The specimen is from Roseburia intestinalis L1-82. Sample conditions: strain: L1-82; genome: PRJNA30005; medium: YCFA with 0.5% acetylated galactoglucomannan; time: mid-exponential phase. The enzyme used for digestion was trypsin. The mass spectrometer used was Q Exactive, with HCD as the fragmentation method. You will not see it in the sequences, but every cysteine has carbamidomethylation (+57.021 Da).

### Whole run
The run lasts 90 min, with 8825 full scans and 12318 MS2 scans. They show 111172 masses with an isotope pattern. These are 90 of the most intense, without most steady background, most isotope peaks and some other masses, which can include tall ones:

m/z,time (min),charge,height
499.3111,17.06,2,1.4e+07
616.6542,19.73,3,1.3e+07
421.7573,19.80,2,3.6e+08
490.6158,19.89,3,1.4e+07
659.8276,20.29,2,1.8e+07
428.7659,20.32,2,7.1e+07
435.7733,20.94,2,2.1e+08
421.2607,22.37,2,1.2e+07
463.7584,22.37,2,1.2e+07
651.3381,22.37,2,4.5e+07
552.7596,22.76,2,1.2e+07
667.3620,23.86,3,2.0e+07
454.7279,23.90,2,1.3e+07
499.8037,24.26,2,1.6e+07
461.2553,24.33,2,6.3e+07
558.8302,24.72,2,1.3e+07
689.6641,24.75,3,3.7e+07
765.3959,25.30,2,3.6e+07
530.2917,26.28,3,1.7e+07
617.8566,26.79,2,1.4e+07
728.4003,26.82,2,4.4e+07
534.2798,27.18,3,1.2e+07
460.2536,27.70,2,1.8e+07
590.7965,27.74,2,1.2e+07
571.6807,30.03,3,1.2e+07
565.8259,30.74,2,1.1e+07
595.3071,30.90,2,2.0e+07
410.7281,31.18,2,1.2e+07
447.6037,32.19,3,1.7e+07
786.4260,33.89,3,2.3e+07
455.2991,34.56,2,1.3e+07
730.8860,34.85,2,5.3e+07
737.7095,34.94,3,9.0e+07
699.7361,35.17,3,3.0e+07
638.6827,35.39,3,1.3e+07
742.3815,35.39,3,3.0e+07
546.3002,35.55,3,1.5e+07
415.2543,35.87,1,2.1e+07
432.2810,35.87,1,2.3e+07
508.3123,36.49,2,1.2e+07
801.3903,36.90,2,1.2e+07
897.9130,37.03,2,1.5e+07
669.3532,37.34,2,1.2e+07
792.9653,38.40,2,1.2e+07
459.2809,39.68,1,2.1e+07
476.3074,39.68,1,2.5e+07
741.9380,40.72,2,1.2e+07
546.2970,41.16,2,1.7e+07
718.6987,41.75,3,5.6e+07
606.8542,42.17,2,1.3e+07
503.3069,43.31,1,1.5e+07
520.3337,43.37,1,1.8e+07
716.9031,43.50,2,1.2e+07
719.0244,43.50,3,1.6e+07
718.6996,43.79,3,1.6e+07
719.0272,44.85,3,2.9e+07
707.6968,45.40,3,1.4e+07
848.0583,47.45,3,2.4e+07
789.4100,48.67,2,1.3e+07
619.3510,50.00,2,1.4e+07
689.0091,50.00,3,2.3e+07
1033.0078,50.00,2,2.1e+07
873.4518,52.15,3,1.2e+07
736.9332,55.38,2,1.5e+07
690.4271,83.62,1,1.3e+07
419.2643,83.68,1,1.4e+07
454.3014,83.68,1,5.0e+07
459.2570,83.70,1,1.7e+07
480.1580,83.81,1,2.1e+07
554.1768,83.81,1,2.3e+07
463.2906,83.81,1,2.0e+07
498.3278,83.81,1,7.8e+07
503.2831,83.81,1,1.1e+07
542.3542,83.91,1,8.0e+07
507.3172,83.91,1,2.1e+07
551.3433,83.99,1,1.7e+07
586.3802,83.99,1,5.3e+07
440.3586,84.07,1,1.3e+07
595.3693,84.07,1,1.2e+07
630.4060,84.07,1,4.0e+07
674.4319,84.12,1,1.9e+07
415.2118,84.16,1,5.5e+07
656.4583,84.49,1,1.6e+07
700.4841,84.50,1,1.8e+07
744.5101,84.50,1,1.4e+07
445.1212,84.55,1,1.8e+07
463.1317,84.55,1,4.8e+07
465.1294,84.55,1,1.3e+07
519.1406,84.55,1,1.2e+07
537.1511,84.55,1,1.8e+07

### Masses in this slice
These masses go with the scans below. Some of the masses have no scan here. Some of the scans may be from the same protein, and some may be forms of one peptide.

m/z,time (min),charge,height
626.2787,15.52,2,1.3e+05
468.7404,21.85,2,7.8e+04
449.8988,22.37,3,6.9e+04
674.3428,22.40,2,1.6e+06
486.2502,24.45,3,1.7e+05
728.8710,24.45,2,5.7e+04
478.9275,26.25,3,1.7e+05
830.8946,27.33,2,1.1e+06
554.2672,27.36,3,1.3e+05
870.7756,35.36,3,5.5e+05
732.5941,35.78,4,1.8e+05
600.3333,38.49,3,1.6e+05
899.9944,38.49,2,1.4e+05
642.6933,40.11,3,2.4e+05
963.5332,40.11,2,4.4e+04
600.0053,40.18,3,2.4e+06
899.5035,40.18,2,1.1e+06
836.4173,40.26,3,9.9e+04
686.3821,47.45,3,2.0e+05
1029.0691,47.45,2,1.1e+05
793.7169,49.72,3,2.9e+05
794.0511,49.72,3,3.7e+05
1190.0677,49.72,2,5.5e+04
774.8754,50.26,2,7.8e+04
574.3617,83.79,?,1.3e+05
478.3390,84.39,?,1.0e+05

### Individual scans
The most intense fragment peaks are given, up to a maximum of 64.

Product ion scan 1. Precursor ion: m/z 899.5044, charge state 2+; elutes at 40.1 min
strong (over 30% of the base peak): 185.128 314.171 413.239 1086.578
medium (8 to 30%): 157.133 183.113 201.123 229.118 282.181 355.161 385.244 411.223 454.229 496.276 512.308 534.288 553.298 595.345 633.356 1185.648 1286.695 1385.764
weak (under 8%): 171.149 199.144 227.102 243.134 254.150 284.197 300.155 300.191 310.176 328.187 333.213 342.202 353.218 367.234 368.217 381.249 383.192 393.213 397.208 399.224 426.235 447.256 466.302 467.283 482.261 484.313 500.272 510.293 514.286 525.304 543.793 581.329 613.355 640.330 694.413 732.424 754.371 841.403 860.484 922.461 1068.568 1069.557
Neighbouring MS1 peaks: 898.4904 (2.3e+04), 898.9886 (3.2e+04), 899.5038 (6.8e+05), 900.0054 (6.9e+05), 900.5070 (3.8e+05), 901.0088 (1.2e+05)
ID: AIEVVTVPEQVVSNSVK
Probability correct: 0.99
From: Fibronectin type III domain protein (RIL182_01851, C7G7M3)
Interpreted peaks:
333.213  y3
447.256  y4
534.288  y5
633.356  y6
732.424  y7
860.484  y8
1086.578  y10
543.793  y10++
1185.648  y11
1286.695  y12
1385.764  y13
185.128  b2
314.171  b3
413.239  b4
512.308  b5
613.355  b6
1068.568  y10-H2O
1069.557  y10-NH3
595.345  b6-H2O
694.413  b7-H2O
157.133  a2
385.244  a4
484.313  a5
171.149  internal VV-CO
183.113  internal VT-H2O
199.144  internal VV
201.123  internal VT
227.102  internal PE
229.118  internal EV
243.134  internal IE
282.181  internal VVT-H2O
300.191  internal VVT
310.176  internal EVV-H2O
328.187  internal EVV
342.202  internal IEV
355.161  internal PEQ
454.229  internal VPEQ
553.298  internal PEQVV
640.330  internal PEQVVS

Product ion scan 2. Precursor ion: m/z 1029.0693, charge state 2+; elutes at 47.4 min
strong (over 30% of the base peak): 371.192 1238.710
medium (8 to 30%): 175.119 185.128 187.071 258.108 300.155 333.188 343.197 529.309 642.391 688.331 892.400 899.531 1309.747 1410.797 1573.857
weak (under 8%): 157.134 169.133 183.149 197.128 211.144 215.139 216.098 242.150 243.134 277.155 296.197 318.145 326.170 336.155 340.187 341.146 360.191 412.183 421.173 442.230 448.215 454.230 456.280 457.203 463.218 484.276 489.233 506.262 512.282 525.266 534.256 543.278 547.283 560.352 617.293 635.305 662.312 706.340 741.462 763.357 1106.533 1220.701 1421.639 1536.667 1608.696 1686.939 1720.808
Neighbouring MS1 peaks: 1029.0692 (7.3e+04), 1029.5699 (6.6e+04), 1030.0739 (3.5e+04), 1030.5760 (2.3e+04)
ID: IAGEIYTAPIEGTVLPGVTR
Probability correct: 0.98
From: branched-chain-amino-acid transaminase (ilvE, C7GDU3)
Interpreted peaks:
175.119  y1
529.309  y5
642.391  y6
741.462  y7
899.531  y9
1238.710  y12
1309.747  y13
1410.797  y14
1573.857  y15
1686.939  y16
185.128  b2
242.150  b3
371.192  b4
484.276  b5
512.282  y5-NH3
1220.701  y12-H2O
157.134  a2
343.197  a4
456.280  a5
183.149  internal PI-CO
187.071  internal GE
211.144  internal PI
215.139  internal EI-CO
243.134  internal EI
258.108  internal AGE
277.155  internal IY
300.155  internal GEI
318.145  internal YTA-H2O
336.155  internal YTA
340.187  internal PIE
463.218  internal GEIY

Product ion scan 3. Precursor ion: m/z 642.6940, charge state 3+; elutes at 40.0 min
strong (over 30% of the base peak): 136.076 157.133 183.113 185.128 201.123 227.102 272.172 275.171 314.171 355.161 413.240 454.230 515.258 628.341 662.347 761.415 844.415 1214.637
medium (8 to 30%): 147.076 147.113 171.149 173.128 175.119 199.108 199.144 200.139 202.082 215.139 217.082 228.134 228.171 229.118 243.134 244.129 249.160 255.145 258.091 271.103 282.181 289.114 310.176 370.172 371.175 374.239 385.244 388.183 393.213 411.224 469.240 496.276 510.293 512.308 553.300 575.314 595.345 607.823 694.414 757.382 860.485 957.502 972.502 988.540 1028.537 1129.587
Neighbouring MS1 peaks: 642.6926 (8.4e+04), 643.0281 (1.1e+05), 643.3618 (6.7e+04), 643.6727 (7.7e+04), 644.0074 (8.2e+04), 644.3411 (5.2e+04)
Relative to scan 1, this peptide measures about 128.07 Da heavier. Recurring here: that scan's b2, b3, b4 and b5. Moved by the same mass: scan 1's y4 to 575.314 (y5 here), y5 to 662.347 (y6 here), y6 to 761.415 (y7 here), y7 to 860.485 (y8 here), y8 to 988.540 (y9 here).
ID: AIEVVTVPEQVVSNSVKQ
Probability correct: 0.99
From: Fibronectin type III domain protein (RIL182_01851, C7G7M3)
Interpreted peaks:
147.076  y1
275.171  y2
374.239  y3
575.314  y5
662.347  y6
761.415  y7
860.485  y8
988.540  y9
1214.637  y11
607.823  y11++
185.128  b2
314.171  b3
413.240  b4
512.308  b5
595.345  b6-H2O
694.414  b7-H2O
157.133  a2
385.244  a4
271.103  internal SNS-H2O
289.114  internal SNS
355.161  internal PEQ
388.183  internal VSNS
454.230  internal VPEQ
553.300  internal PEQVV

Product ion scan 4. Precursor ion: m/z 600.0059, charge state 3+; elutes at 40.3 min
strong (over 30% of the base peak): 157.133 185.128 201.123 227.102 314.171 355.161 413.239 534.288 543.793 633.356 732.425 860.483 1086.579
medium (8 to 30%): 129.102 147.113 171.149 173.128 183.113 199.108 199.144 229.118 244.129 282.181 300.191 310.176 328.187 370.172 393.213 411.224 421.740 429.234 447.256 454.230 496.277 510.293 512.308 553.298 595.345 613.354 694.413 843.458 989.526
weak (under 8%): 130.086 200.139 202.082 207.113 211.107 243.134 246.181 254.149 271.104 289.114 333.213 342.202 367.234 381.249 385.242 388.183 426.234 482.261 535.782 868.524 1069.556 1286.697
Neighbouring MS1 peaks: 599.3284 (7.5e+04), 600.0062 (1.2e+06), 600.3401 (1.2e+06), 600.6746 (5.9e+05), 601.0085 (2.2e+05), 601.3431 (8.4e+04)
The same neutral mass as scan 1, in a different charge state and at about the same time. The peaks in common include scan 1's y4, y5, y6, y7, y8, y10, y10++ and y12.
ID: AIEVVTVPEQVVSNSVK
Probability correct: 0.99
From: Fibronectin type III domain protein (RIL182_01851, C7G7M3)
Interpreted peaks:
147.113  y1
246.181  y2
333.213  y3
447.256  y4
534.288  y5
633.356  y6
732.425  y7
860.483  y8
989.526  y9
1086.579  y10
543.793  y10++
1286.697  y12
185.128  b2
314.171  b3
413.239  b4
512.308  b5
613.354  b6
129.102  y1-H2O
130.086  y1-NH3
843.458  y8-NH3
421.740  y8-H2O++
1069.556  y10-NH3
595.345  b6-H2O
694.413  b7-H2O
157.133  a2
385.242  a4
171.149  internal VV-CO
173.128  internal VT-CO
183.113  internal VT-H2O
199.108  internal PE-CO
199.144  internal VV
201.123  internal VT
202.082  internal SN
211.107  internal EV-H2O
227.102  internal PE
229.118  internal EV
243.134  internal IE
271.104  internal SNS-H2O
282.181  internal VVT-H2O
289.114  internal SNS
300.191  internal VVT
310.176  internal EVV-H2O
328.187  internal EVV
342.202  internal IEV
355.161  internal PEQ
388.183  internal VSNS
429.234  internal EVVT
454.230  internal VPEQ
553.298  internal PEQVV

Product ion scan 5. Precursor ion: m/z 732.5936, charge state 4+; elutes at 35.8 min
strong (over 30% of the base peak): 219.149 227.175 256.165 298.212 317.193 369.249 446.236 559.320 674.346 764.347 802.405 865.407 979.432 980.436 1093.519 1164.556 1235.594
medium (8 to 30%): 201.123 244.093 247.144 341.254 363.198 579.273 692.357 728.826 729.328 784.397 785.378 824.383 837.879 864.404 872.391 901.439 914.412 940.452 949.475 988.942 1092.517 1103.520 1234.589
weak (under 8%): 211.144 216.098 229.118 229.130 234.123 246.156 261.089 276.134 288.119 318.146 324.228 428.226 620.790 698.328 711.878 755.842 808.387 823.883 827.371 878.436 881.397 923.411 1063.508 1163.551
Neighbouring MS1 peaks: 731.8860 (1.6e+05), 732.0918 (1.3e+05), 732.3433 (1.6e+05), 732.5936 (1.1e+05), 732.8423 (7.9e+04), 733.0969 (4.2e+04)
ID: no reliable match

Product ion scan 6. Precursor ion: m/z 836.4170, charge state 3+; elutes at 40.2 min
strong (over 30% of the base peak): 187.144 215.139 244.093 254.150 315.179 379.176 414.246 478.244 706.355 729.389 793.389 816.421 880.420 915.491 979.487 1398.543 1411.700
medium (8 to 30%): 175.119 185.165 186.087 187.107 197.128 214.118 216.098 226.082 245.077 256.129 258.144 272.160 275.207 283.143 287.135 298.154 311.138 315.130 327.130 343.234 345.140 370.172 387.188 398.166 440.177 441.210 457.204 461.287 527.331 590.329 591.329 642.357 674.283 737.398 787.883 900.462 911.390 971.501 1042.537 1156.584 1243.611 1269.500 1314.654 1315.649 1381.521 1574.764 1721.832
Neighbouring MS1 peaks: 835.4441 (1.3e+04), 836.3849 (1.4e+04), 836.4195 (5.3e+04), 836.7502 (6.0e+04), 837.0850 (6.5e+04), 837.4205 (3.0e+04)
ID: ITGVENTAFYPASNAAYFEWKK
Probability correct: 0.99
From: Fibronectin type III domain protein (RIL182_01851, C7G7M3)
Interpreted peaks:
275.207  y2
461.287  y3
590.329  y4
737.398  y5
900.462  y6
971.501  y7
1042.537  y8
1156.584  y9
1243.611  y10
1314.654  y11
1411.700  y12
706.355  y12++
1574.764  y13
787.883  y13++
1721.832  y14
215.139  b2
272.160  b3
197.128  b2-H2O
254.150  b3-H2O
187.144  a2
256.129  internal PAS
258.144  internal TGV
287.135  internal NTA
327.130  internal ENT-H2O
345.140  internal ENT
370.172  internal PASN
387.188  internal TGVE
441.210  internal PASNA
1315.649  y11 isotope

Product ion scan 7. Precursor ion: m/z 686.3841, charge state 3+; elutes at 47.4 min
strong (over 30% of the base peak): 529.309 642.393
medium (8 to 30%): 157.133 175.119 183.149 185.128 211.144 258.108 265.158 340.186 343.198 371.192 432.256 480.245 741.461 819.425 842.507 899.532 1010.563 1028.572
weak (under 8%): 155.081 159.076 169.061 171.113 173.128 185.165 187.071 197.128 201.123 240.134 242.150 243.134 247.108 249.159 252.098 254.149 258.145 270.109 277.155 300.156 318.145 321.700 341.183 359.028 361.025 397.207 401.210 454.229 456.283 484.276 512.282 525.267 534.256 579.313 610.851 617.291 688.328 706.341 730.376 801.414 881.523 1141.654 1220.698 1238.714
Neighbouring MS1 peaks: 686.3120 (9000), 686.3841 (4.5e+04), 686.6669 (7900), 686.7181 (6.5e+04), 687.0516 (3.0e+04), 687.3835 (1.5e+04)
Same neutral mass as scan 2, at another charge and at about the same time. Recurring here: that scan's b4, b5, y1, y5, y6, y7, y9 and y12.
ID: IAGEIYTAPIEGTVLPGVTR
Probability correct: 0.99
From: branched-chain-amino-acid transaminase (ilvE, C7GDU3)
Interpreted peaks:
175.119  y1
432.256  y4
529.309  y5
265.158  y5++
642.393  y6
321.700  y6++
741.461  y7
842.507  y8
899.532  y9
1028.572  y10
1141.654  y11
1238.714  y12
185.128  b2
242.150  b3
371.192  b4
484.276  b5
819.425  b8
512.282  y5-NH3
881.523  y9-H2O
1010.563  y10-H2O
1220.698  y12-H2O
610.851  y12-H2O++
730.376  b7-H2O
801.414  b8-H2O
157.133  a2
343.198  a4
456.283  a5
155.081  internal PG
159.076  internal GT
169.061  internal GE-H2O
173.128  internal TV-CO
183.149  internal PI-CO
187.071  internal GE
201.123  internal TV
211.144  internal PI
240.134  internal GTV-H2O
243.134  internal EI
249.159  internal IY-CO
254.149  internal PGV
258.108  internal AGE
258.145  internal GTV
277.155  internal IY
300.156  internal GEI
340.186  internal PIE
397.207  internal PIEG

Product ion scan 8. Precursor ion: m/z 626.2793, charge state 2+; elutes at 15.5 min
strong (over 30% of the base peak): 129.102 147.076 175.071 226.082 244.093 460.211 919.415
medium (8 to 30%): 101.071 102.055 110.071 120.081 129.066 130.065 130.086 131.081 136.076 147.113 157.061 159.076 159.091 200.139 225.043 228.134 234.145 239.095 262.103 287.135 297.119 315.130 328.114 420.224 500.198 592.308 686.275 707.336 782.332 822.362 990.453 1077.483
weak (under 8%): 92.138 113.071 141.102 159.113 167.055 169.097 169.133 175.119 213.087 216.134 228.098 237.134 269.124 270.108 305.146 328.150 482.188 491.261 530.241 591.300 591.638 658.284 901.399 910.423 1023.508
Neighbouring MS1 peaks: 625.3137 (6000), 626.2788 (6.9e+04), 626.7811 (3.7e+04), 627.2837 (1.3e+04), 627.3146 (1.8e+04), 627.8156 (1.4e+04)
ID: SSSAPDDTAWSK
Probability correct: 0.99
From: Fibronectin type III domain protein (RIL182_01851, C7G7M3)
Interpreted peaks:
147.113  y1
234.145  y2
420.224  y3
491.261  y4
592.308  y5
707.336  y6
822.362  y7
919.415  y8
460.211  y8++
990.453  y9
1077.483  y10
175.071  b2
262.103  b3
129.102  y1-H2O
130.086  y1-NH3
216.134  y2-H2O
901.399  y8-H2O
530.241  y10-H2O++
157.061  b2-H2O
244.093  b3-H2O
315.130  b4-H2O
147.076  a2
131.081  internal SA-CO
141.102  internal AP-CO
159.076  internal SA
169.097  internal AP
213.087  internal PD
328.114  internal PDD
500.198  internal PDDTA
686.275  internal PDDTAW
159.091  imm(W)

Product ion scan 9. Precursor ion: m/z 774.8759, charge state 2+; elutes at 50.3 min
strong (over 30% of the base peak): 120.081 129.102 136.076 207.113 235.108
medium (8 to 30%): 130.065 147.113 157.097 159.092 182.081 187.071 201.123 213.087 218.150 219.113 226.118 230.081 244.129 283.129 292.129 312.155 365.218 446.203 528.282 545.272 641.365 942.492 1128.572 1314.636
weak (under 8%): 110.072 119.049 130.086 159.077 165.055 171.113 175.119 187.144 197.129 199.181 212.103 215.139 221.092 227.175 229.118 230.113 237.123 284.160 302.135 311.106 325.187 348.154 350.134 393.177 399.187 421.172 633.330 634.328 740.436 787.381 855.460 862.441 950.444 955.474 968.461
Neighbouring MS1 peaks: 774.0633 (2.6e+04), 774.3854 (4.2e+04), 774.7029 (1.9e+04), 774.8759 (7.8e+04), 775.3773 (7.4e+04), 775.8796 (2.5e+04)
ID: AYGEWSDVLYFAK
Probability correct: 0.99
From: Fibronectin type III domain protein (RIL182_01851, C7G7M3)
Interpreted peaks:
147.113  y1
218.150  y2
365.218  y3
528.282  y4
641.365  y5
740.436  y6
855.460  y7
942.492  y8
1128.572  y9
1314.636  y11
235.108  b2
292.129  b3
421.172  b4
129.102  y1-H2O
130.086  y1-NH3
201.123  y2-NH3
207.113  a2
393.177  a4
159.077  internal GE-CO
187.071  internal GE
219.113  internal FA
221.092  internal YG
302.135  internal SDV
350.134  internal YGE
120.081  imm(F)
136.076  imm(Y)
159.092  imm(W)

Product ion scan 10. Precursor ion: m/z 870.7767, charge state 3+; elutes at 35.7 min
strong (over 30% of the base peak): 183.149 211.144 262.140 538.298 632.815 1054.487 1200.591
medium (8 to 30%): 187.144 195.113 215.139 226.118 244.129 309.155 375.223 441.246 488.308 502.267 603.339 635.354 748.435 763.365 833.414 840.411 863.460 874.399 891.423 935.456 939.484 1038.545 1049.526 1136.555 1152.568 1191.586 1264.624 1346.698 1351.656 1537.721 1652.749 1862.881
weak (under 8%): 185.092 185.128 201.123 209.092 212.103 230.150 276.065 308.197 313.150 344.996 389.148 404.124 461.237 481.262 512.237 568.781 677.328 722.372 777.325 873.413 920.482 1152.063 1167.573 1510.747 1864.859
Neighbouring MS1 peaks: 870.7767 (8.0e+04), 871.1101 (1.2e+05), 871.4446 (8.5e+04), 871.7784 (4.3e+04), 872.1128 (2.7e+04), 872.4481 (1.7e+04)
ID: no reliable match

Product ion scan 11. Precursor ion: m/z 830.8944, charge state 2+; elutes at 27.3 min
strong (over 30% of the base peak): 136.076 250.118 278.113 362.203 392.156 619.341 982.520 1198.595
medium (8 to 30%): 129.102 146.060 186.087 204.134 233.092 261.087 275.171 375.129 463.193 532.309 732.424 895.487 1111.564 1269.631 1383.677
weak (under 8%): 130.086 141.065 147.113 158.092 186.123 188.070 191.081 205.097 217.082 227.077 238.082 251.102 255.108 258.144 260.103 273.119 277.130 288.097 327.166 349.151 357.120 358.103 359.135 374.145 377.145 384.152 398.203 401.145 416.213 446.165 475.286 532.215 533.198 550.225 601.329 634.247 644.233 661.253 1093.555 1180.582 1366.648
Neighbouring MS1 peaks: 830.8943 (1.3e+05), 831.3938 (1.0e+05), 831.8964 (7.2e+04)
ID: NYNASESYISGLSAGK
Probability correct: 0.99
From: Fibronectin type III domain protein (RIL182_01851, C7G7M3)
Interpreted peaks:
147.113  y1
204.134  y2
275.171  y3
362.203  y4
475.286  y5
532.309  y6
619.341  y7
732.424  y8
895.487  y9
982.520  y10
1111.564  y11
1198.595  y12
1269.631  y13
1383.677  y14
278.113  b2
392.156  b3
463.193  b4
550.225  b5
129.102  y1-H2O
130.086  y1-NH3
186.123  y2-H2O
258.144  y3-NH3
601.329  y7-H2O
1093.555  y11-H2O
1180.582  y12-H2O
1366.648  y14-NH3
260.103  b2-H2O
261.087  b2-NH3
374.145  b3-H2O
375.129  b3-NH3
446.165  b4-NH3
532.215  b5-H2O
533.198  b5-NH3
661.253  b6-H2O
250.118  a2
158.092  internal NA-CO
186.087  internal NA
217.082  internal SE
233.092  internal SY-H2O
251.102  internal SY
255.108  internal NAS-H2O
273.119  internal NAS
349.151  internal YNA
136.076  imm(Y)

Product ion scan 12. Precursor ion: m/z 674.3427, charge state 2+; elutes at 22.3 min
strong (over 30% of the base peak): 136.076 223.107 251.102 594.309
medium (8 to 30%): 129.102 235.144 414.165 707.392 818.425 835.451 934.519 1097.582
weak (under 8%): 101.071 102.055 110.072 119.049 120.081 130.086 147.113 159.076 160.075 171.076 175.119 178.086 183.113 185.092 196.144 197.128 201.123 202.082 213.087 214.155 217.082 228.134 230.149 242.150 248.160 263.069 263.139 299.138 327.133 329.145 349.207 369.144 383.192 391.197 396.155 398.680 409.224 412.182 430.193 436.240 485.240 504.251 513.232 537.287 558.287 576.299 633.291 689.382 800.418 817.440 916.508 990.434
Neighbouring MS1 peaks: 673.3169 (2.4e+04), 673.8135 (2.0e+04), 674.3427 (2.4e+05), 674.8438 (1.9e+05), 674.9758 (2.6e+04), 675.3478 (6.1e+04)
ID: SYYVQIGTSTTK
Probability correct: 0.99
From: Fibronectin type III domain protein (RIL182_01851, C7G7M3)
Interpreted peaks:
147.113  y1
248.160  y2
349.207  y3
436.240  y4
537.287  y5
594.309  y6
707.392  y7
835.451  y8
934.519  y9
1097.582  y10
251.102  b2
414.165  b3
513.232  b4
129.102  y1-H2O
130.086  y1-NH3
230.149  y2-H2O
576.299  y6-H2O
689.382  y7-H2O
817.440  y8-H2O
818.425  y8-NH3
409.224  y8-H2O++
916.508  y9-H2O
396.155  b3-H2O
223.107  a2
485.240  a4
159.076  internal GT
214.155  internal QI-CO
228.134  internal VQ
235.144  internal YV-CO
242.150  internal QI
263.139  internal YV
299.138  internal YY-CO
327.133  internal YY
391.197  internal YVQ
101.071  imm(Q)
136.076  imm(Y)

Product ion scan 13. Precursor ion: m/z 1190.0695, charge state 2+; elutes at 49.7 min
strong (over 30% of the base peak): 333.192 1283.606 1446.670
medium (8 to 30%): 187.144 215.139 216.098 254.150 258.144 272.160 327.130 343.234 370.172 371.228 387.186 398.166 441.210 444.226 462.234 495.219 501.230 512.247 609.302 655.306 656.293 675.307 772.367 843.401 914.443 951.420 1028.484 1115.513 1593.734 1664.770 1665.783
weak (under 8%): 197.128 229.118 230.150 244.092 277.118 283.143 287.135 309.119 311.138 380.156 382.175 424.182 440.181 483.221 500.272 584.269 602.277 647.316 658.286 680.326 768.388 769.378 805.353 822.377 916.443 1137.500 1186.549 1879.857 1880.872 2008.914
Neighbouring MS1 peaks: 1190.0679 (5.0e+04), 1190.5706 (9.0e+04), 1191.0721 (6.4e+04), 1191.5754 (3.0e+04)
Compared with scan 6, this peptide measures about 128.10 Da lighter. Shared peaks include scan 6's b2 and b3. Shifted by that mass: scan 6's y4 to 462.234 (y3 here), y5 to 609.302 (y4 here), y6 to 772.367 (y5 here), y7 to 843.401 (y6 here), y8 to 914.443 (y7 here).
ID: ITGVENTAFYPASNAAYFEWK
Probability correct: 0.99
From: Fibronectin type III domain protein (RIL182_01851, C7G7M3)
Interpreted peaks:
333.192  y2
462.234  y3
609.302  y4
772.367  y5
843.401  y6
914.443  y7
1028.484  y8
1115.513  y9
1186.549  y10
1283.606  y11
1446.670  y12
1593.734  y13
1664.770  y14
1879.857  y16
2008.914  y17
215.139  b2
272.160  b3
371.228  b4
500.272  b5
444.226  y3-H2O
197.128  b2-H2O
254.150  b3-H2O
768.388  b8-H2O
769.378  b8-NH3
916.443  b9-NH3
187.144  a2
343.234  a4
216.098  internal NT
229.118  internal VE
244.092  internal EN
258.144  internal TGV
277.118  internal FE
283.143  internal FY-CO
287.135  internal NTA
311.138  internal FY
370.172  internal PASN
382.175  internal AFY
387.186  internal TGVE
440.181  internal YFE
441.210  internal PASNA
483.221  internal TAFY
512.247  internal PASNAA
1665.783  y14 isotope
1880.872  y16 isotope

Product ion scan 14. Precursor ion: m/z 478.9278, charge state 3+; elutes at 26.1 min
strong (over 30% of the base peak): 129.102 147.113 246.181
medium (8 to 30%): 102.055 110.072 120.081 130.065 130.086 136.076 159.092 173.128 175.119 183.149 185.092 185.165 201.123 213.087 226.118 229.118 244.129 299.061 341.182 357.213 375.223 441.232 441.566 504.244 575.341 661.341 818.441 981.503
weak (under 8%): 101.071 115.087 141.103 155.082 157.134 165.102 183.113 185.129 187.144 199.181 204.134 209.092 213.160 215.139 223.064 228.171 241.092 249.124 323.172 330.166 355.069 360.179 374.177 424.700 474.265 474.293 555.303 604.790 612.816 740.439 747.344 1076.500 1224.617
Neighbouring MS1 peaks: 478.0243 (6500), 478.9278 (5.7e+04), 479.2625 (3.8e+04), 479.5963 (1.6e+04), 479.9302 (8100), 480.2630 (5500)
ID: LPDKYGWTVEVK
Probability correct: 0.99
From: branched-chain-amino-acid transaminase (ilvE, C7GDU3)
Interpreted peaks:
147.113  y1
246.181  y2
375.223  y3
474.293  y4
575.341  y5
818.441  y7
981.503  y8
555.303  y9++
1224.617  y10
612.816  y10++
661.341  y11++
441.232  y11+++
129.102  y1-H2O
130.086  y1-NH3
228.171  y2-H2O
357.213  y3-H2O
183.149  a2
330.166  internal TVE
341.182  internal PDK
504.244  internal PDKY
747.344  internal PDKYGW
102.055  imm(E)
136.076  imm(Y)
159.092  imm(W)
441.566  y11+++ isotope

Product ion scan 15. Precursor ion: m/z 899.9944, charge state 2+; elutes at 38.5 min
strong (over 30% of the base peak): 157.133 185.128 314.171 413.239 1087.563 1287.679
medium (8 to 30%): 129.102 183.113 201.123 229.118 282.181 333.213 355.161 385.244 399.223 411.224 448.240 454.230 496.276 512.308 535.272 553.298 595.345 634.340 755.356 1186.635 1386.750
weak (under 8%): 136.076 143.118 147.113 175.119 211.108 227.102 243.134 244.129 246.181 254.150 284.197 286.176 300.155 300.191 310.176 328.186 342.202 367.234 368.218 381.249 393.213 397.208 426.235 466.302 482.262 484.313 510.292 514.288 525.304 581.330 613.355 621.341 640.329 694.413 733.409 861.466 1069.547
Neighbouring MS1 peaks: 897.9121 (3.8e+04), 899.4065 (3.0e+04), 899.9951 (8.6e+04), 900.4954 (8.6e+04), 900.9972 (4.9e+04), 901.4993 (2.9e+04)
Relative to scan 4, this peptide measures about 0.98 Da heavier. Shared peaks include scan 4's b2, b3, b4, b5, b6, y1, y2 and y3. Moved by the same mass: scan 4's y4 to 448.240, y5 to 535.272, y6 to 634.340, y7 to 733.409, y8 to 861.466.
ID: AIEVVTVPEQVVSN[+0.9840]SVK
Probability correct: 0.99
From: Fibronectin type III domain protein (RIL182_01851, C7G7M3)
Interpreted peaks:
147.113  y1
246.181  y2
333.213  y3
448.240  y4
535.272  y5
634.340  y6
733.409  y7
861.466  y8
1087.563  y10
1186.635  y11
1287.679  y12
1386.750  y13
185.128  b2
314.171  b3
413.239  b4
512.308  b5
613.355  b6
129.102  y1-H2O
1069.547  y10-H2O
595.345  b6-H2O
694.413  b7-H2O
157.133  a2
286.176  a3
385.244  a4
484.313  a5
183.113  internal VT-H2O
201.123  internal VT
211.108  internal EV-H2O
227.102  internal PE
229.118  internal EV
243.134  internal IE
282.181  internal VVT-H2O
300.191  internal VVT
310.176  internal EVV-H2O
328.186  internal EVV
342.202  internal IEV
355.161  internal PEQ
454.230  internal VPEQ
553.298  internal PEQVV
640.329  internal PEQVVS

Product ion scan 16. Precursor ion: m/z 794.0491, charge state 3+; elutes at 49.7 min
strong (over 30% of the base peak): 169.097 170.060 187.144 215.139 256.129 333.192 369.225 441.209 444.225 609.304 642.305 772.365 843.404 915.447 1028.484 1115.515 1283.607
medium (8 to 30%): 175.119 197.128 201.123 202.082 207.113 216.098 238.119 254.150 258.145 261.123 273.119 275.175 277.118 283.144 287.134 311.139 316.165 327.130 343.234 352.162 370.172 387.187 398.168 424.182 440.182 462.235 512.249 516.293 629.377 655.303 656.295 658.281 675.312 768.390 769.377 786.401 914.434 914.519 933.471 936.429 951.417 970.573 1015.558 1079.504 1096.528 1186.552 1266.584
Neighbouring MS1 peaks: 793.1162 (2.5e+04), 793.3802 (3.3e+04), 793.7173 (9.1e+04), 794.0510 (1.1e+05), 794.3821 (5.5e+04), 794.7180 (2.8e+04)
ID: ITGVENTAFYPASNAAYFEWK via the M+1 peak
Probability correct: 0.99
From: Fibronectin type III domain protein (RIL182_01851, C7G7M3)
Interpreted peaks:
333.192  y2
462.235  y3
609.304  y4
772.365  y5
843.404  y6
914.434  y7
1028.484  y8
1115.515  y9
1186.552  y10
1283.607  y11
642.305  y11++
215.139  b2
786.401  b8
933.471  b9
1096.528  b10
316.165  y2-NH3
444.225  y3-H2O
1266.584  y11-NH3
197.128  b2-H2O
254.150  b3-H2O
768.390  b8-H2O
769.377  b8-NH3
1079.504  b10-NH3
187.144  a2
169.097  internal PA
202.082  internal SN
216.098  internal NT
238.119  internal PAS-H2O
256.129  internal PAS
258.145  internal TGV
261.123  internal YP
273.119  internal ASN
277.118  internal FE
283.144  internal FY-CO
287.134  internal NTA
311.139  internal FY
370.172  internal PASN
387.187  internal TGVE
440.182  internal YFE
441.209  internal PASNA
512.249  internal PASNAA

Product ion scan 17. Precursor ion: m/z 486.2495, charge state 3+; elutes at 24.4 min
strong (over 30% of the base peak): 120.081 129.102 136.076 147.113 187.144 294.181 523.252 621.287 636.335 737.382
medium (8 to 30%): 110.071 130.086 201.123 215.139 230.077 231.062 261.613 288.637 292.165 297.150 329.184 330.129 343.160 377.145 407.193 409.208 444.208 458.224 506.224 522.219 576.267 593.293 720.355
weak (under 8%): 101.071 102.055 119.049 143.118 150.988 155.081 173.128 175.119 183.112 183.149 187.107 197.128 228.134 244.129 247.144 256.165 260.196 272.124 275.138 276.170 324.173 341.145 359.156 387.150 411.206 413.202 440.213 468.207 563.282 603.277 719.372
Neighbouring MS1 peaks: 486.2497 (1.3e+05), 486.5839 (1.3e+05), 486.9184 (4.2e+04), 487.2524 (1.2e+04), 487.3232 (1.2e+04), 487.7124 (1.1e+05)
ID: YKDDVVTINDFK
Probability correct: 0.99
From: branched-chain-amino-acid transaminase (ilvE, C7GDU3)
Interpreted peaks:
147.113  y1
294.181  y2
409.208  y3
523.252  y4
636.335  y5
737.382  y6
292.165  b2
407.193  b3
522.219  b4
261.613  b4++
621.287  b5
720.355  b6
411.206  b7++
129.102  y1-H2O
130.086  y1-NH3
276.170  y2-H2O
506.224  y4-NH3
719.372  y6-H2O
275.138  b2-NH3
603.277  b5-H2O
593.293  a5
173.128  internal VT-CO
183.112  internal VT-H2O
187.144  internal TI-CO
197.128  internal TI-H2O
201.123  internal VT
215.139  internal TI
228.134  internal IN
230.077  internal ND
231.062  internal DD
244.129  internal KD
329.184  internal TIN
330.129  internal DDV
343.160  internal IND
359.156  internal KDD
377.145  internal NDF
444.208  internal TIND
458.224  internal KDDV
120.081  imm(F)
136.076  imm(Y)

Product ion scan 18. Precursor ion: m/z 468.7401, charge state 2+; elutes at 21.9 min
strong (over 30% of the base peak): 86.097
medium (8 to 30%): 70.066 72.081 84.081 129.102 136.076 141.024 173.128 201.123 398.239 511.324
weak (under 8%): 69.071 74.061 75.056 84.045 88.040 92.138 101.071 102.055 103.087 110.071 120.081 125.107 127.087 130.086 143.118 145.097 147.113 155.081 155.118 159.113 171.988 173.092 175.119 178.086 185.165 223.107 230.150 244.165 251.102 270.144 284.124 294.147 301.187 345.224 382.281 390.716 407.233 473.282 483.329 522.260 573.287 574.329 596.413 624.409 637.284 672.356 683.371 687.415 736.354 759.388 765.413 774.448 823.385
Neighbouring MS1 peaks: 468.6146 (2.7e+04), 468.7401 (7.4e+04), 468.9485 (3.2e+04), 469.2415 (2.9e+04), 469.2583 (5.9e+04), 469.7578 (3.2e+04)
ID: LSVDDLM[+15.9949]K
Probability correct: 0.99
From: branched-chain-amino-acid transaminase (ilvE, C7GDU3)
Interpreted peaks:
147.113  y1
294.147  y2
407.233  y3
522.260  y4
637.284  y5
736.354  y6
823.385  y7
201.123  b2
129.102  y1-H2O
130.086  y1-NH3
230.150  y2-CH4SO
573.287  y5-CH4SO
672.356  y6-CH4SO
759.388  y7-CH4SO
173.128  a2
72.081  imm(V)
84.081  imm(K-NH3)
86.097  imm(L/I)
88.040  imm(D)
Probable second peptide in the scan: YSLTQGLR [z=2] - y1 175.119, b2 251.102, y3 345.224, y4 473.282, y5 574.329, y6 687.415, y7 774.448

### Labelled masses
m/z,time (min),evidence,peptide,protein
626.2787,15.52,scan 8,SSSAPDDTAWSK,Fibronectin type III domain protein (C7G7M3)
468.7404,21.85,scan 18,LSVDDLM[+15.9949]K,ilvE
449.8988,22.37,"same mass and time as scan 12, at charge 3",SYYVQIGTSTTK,Fibronectin type III domain protein (C7G7M3)
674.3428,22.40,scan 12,SYYVQIGTSTTK,Fibronectin type III domain protein (C7G7M3)
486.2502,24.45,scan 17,YKDDVVTINDFK,ilvE
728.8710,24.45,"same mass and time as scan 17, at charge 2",YKDDVVTINDFK,ilvE
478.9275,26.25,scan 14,LPDKYGWTVEVK,ilvE
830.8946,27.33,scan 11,NYNASESYISGLSAGK,Fibronectin type III domain protein (C7G7M3)
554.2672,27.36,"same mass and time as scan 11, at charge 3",NYNASESYISGLSAGK,Fibronectin type III domain protein (C7G7M3)
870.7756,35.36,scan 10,unassigned,-
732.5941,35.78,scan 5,unassigned,-
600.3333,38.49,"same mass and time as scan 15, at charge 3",AIEVVTVPEQVVSN[+0.9840]SVK,Fibronectin type III domain protein (C7G7M3)
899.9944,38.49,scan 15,AIEVVTVPEQVVSN[+0.9840]SVK,Fibronectin type III domain protein (C7G7M3)
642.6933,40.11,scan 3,AIEVVTVPEQVVSNSVKQ,Fibronectin type III domain protein (C7G7M3)
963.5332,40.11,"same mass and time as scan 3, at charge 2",AIEVVTVPEQVVSNSVKQ,Fibronectin type III domain protein (C7G7M3)
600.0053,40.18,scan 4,AIEVVTVPEQVVSNSVK,Fibronectin type III domain protein (C7G7M3)
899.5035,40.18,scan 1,AIEVVTVPEQVVSNSVK,Fibronectin type III domain protein (C7G7M3)
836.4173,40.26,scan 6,ITGVENTAFYPASNAAYFEWKK,Fibronectin type III domain protein (C7G7M3)
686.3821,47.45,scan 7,IAGEIYTAPIEGTVLPGVTR,ilvE
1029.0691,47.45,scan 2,IAGEIYTAPIEGTVLPGVTR,ilvE
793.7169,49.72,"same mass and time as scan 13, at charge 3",ITGVENTAFYPASNAAYFEWK,Fibronectin type III domain protein (C7G7M3)
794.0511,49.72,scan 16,ITGVENTAFYPASNAAYFEWK via the M+1 peak,Fibronectin type III domain protein (C7G7M3)
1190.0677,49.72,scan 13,ITGVENTAFYPASNAAYFEWK,Fibronectin type III domain protein (C7G7M3)
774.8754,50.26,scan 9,AYGEWSDVLYFAK,Fibronectin type III domain protein (C7G7M3)
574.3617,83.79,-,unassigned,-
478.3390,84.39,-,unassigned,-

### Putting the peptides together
- Scans 1, 3, 4, 6, 8, 9, 11, 12, 13, 15 and 16: 8 peptides of Fibronectin type III domain protein (RIL182_01851, C7G7M3). These scans cover residues 81-138, 228-249 and 308-320 of its 421 residues.
- Scans 2, 7, 14, 17 and 18: 4 peptides of branched-chain-amino-acid transaminase (ilvE, C7GDU3). These scans cover residues 273-292, 311-318, 345-356 and 376-387 of its 387 residues.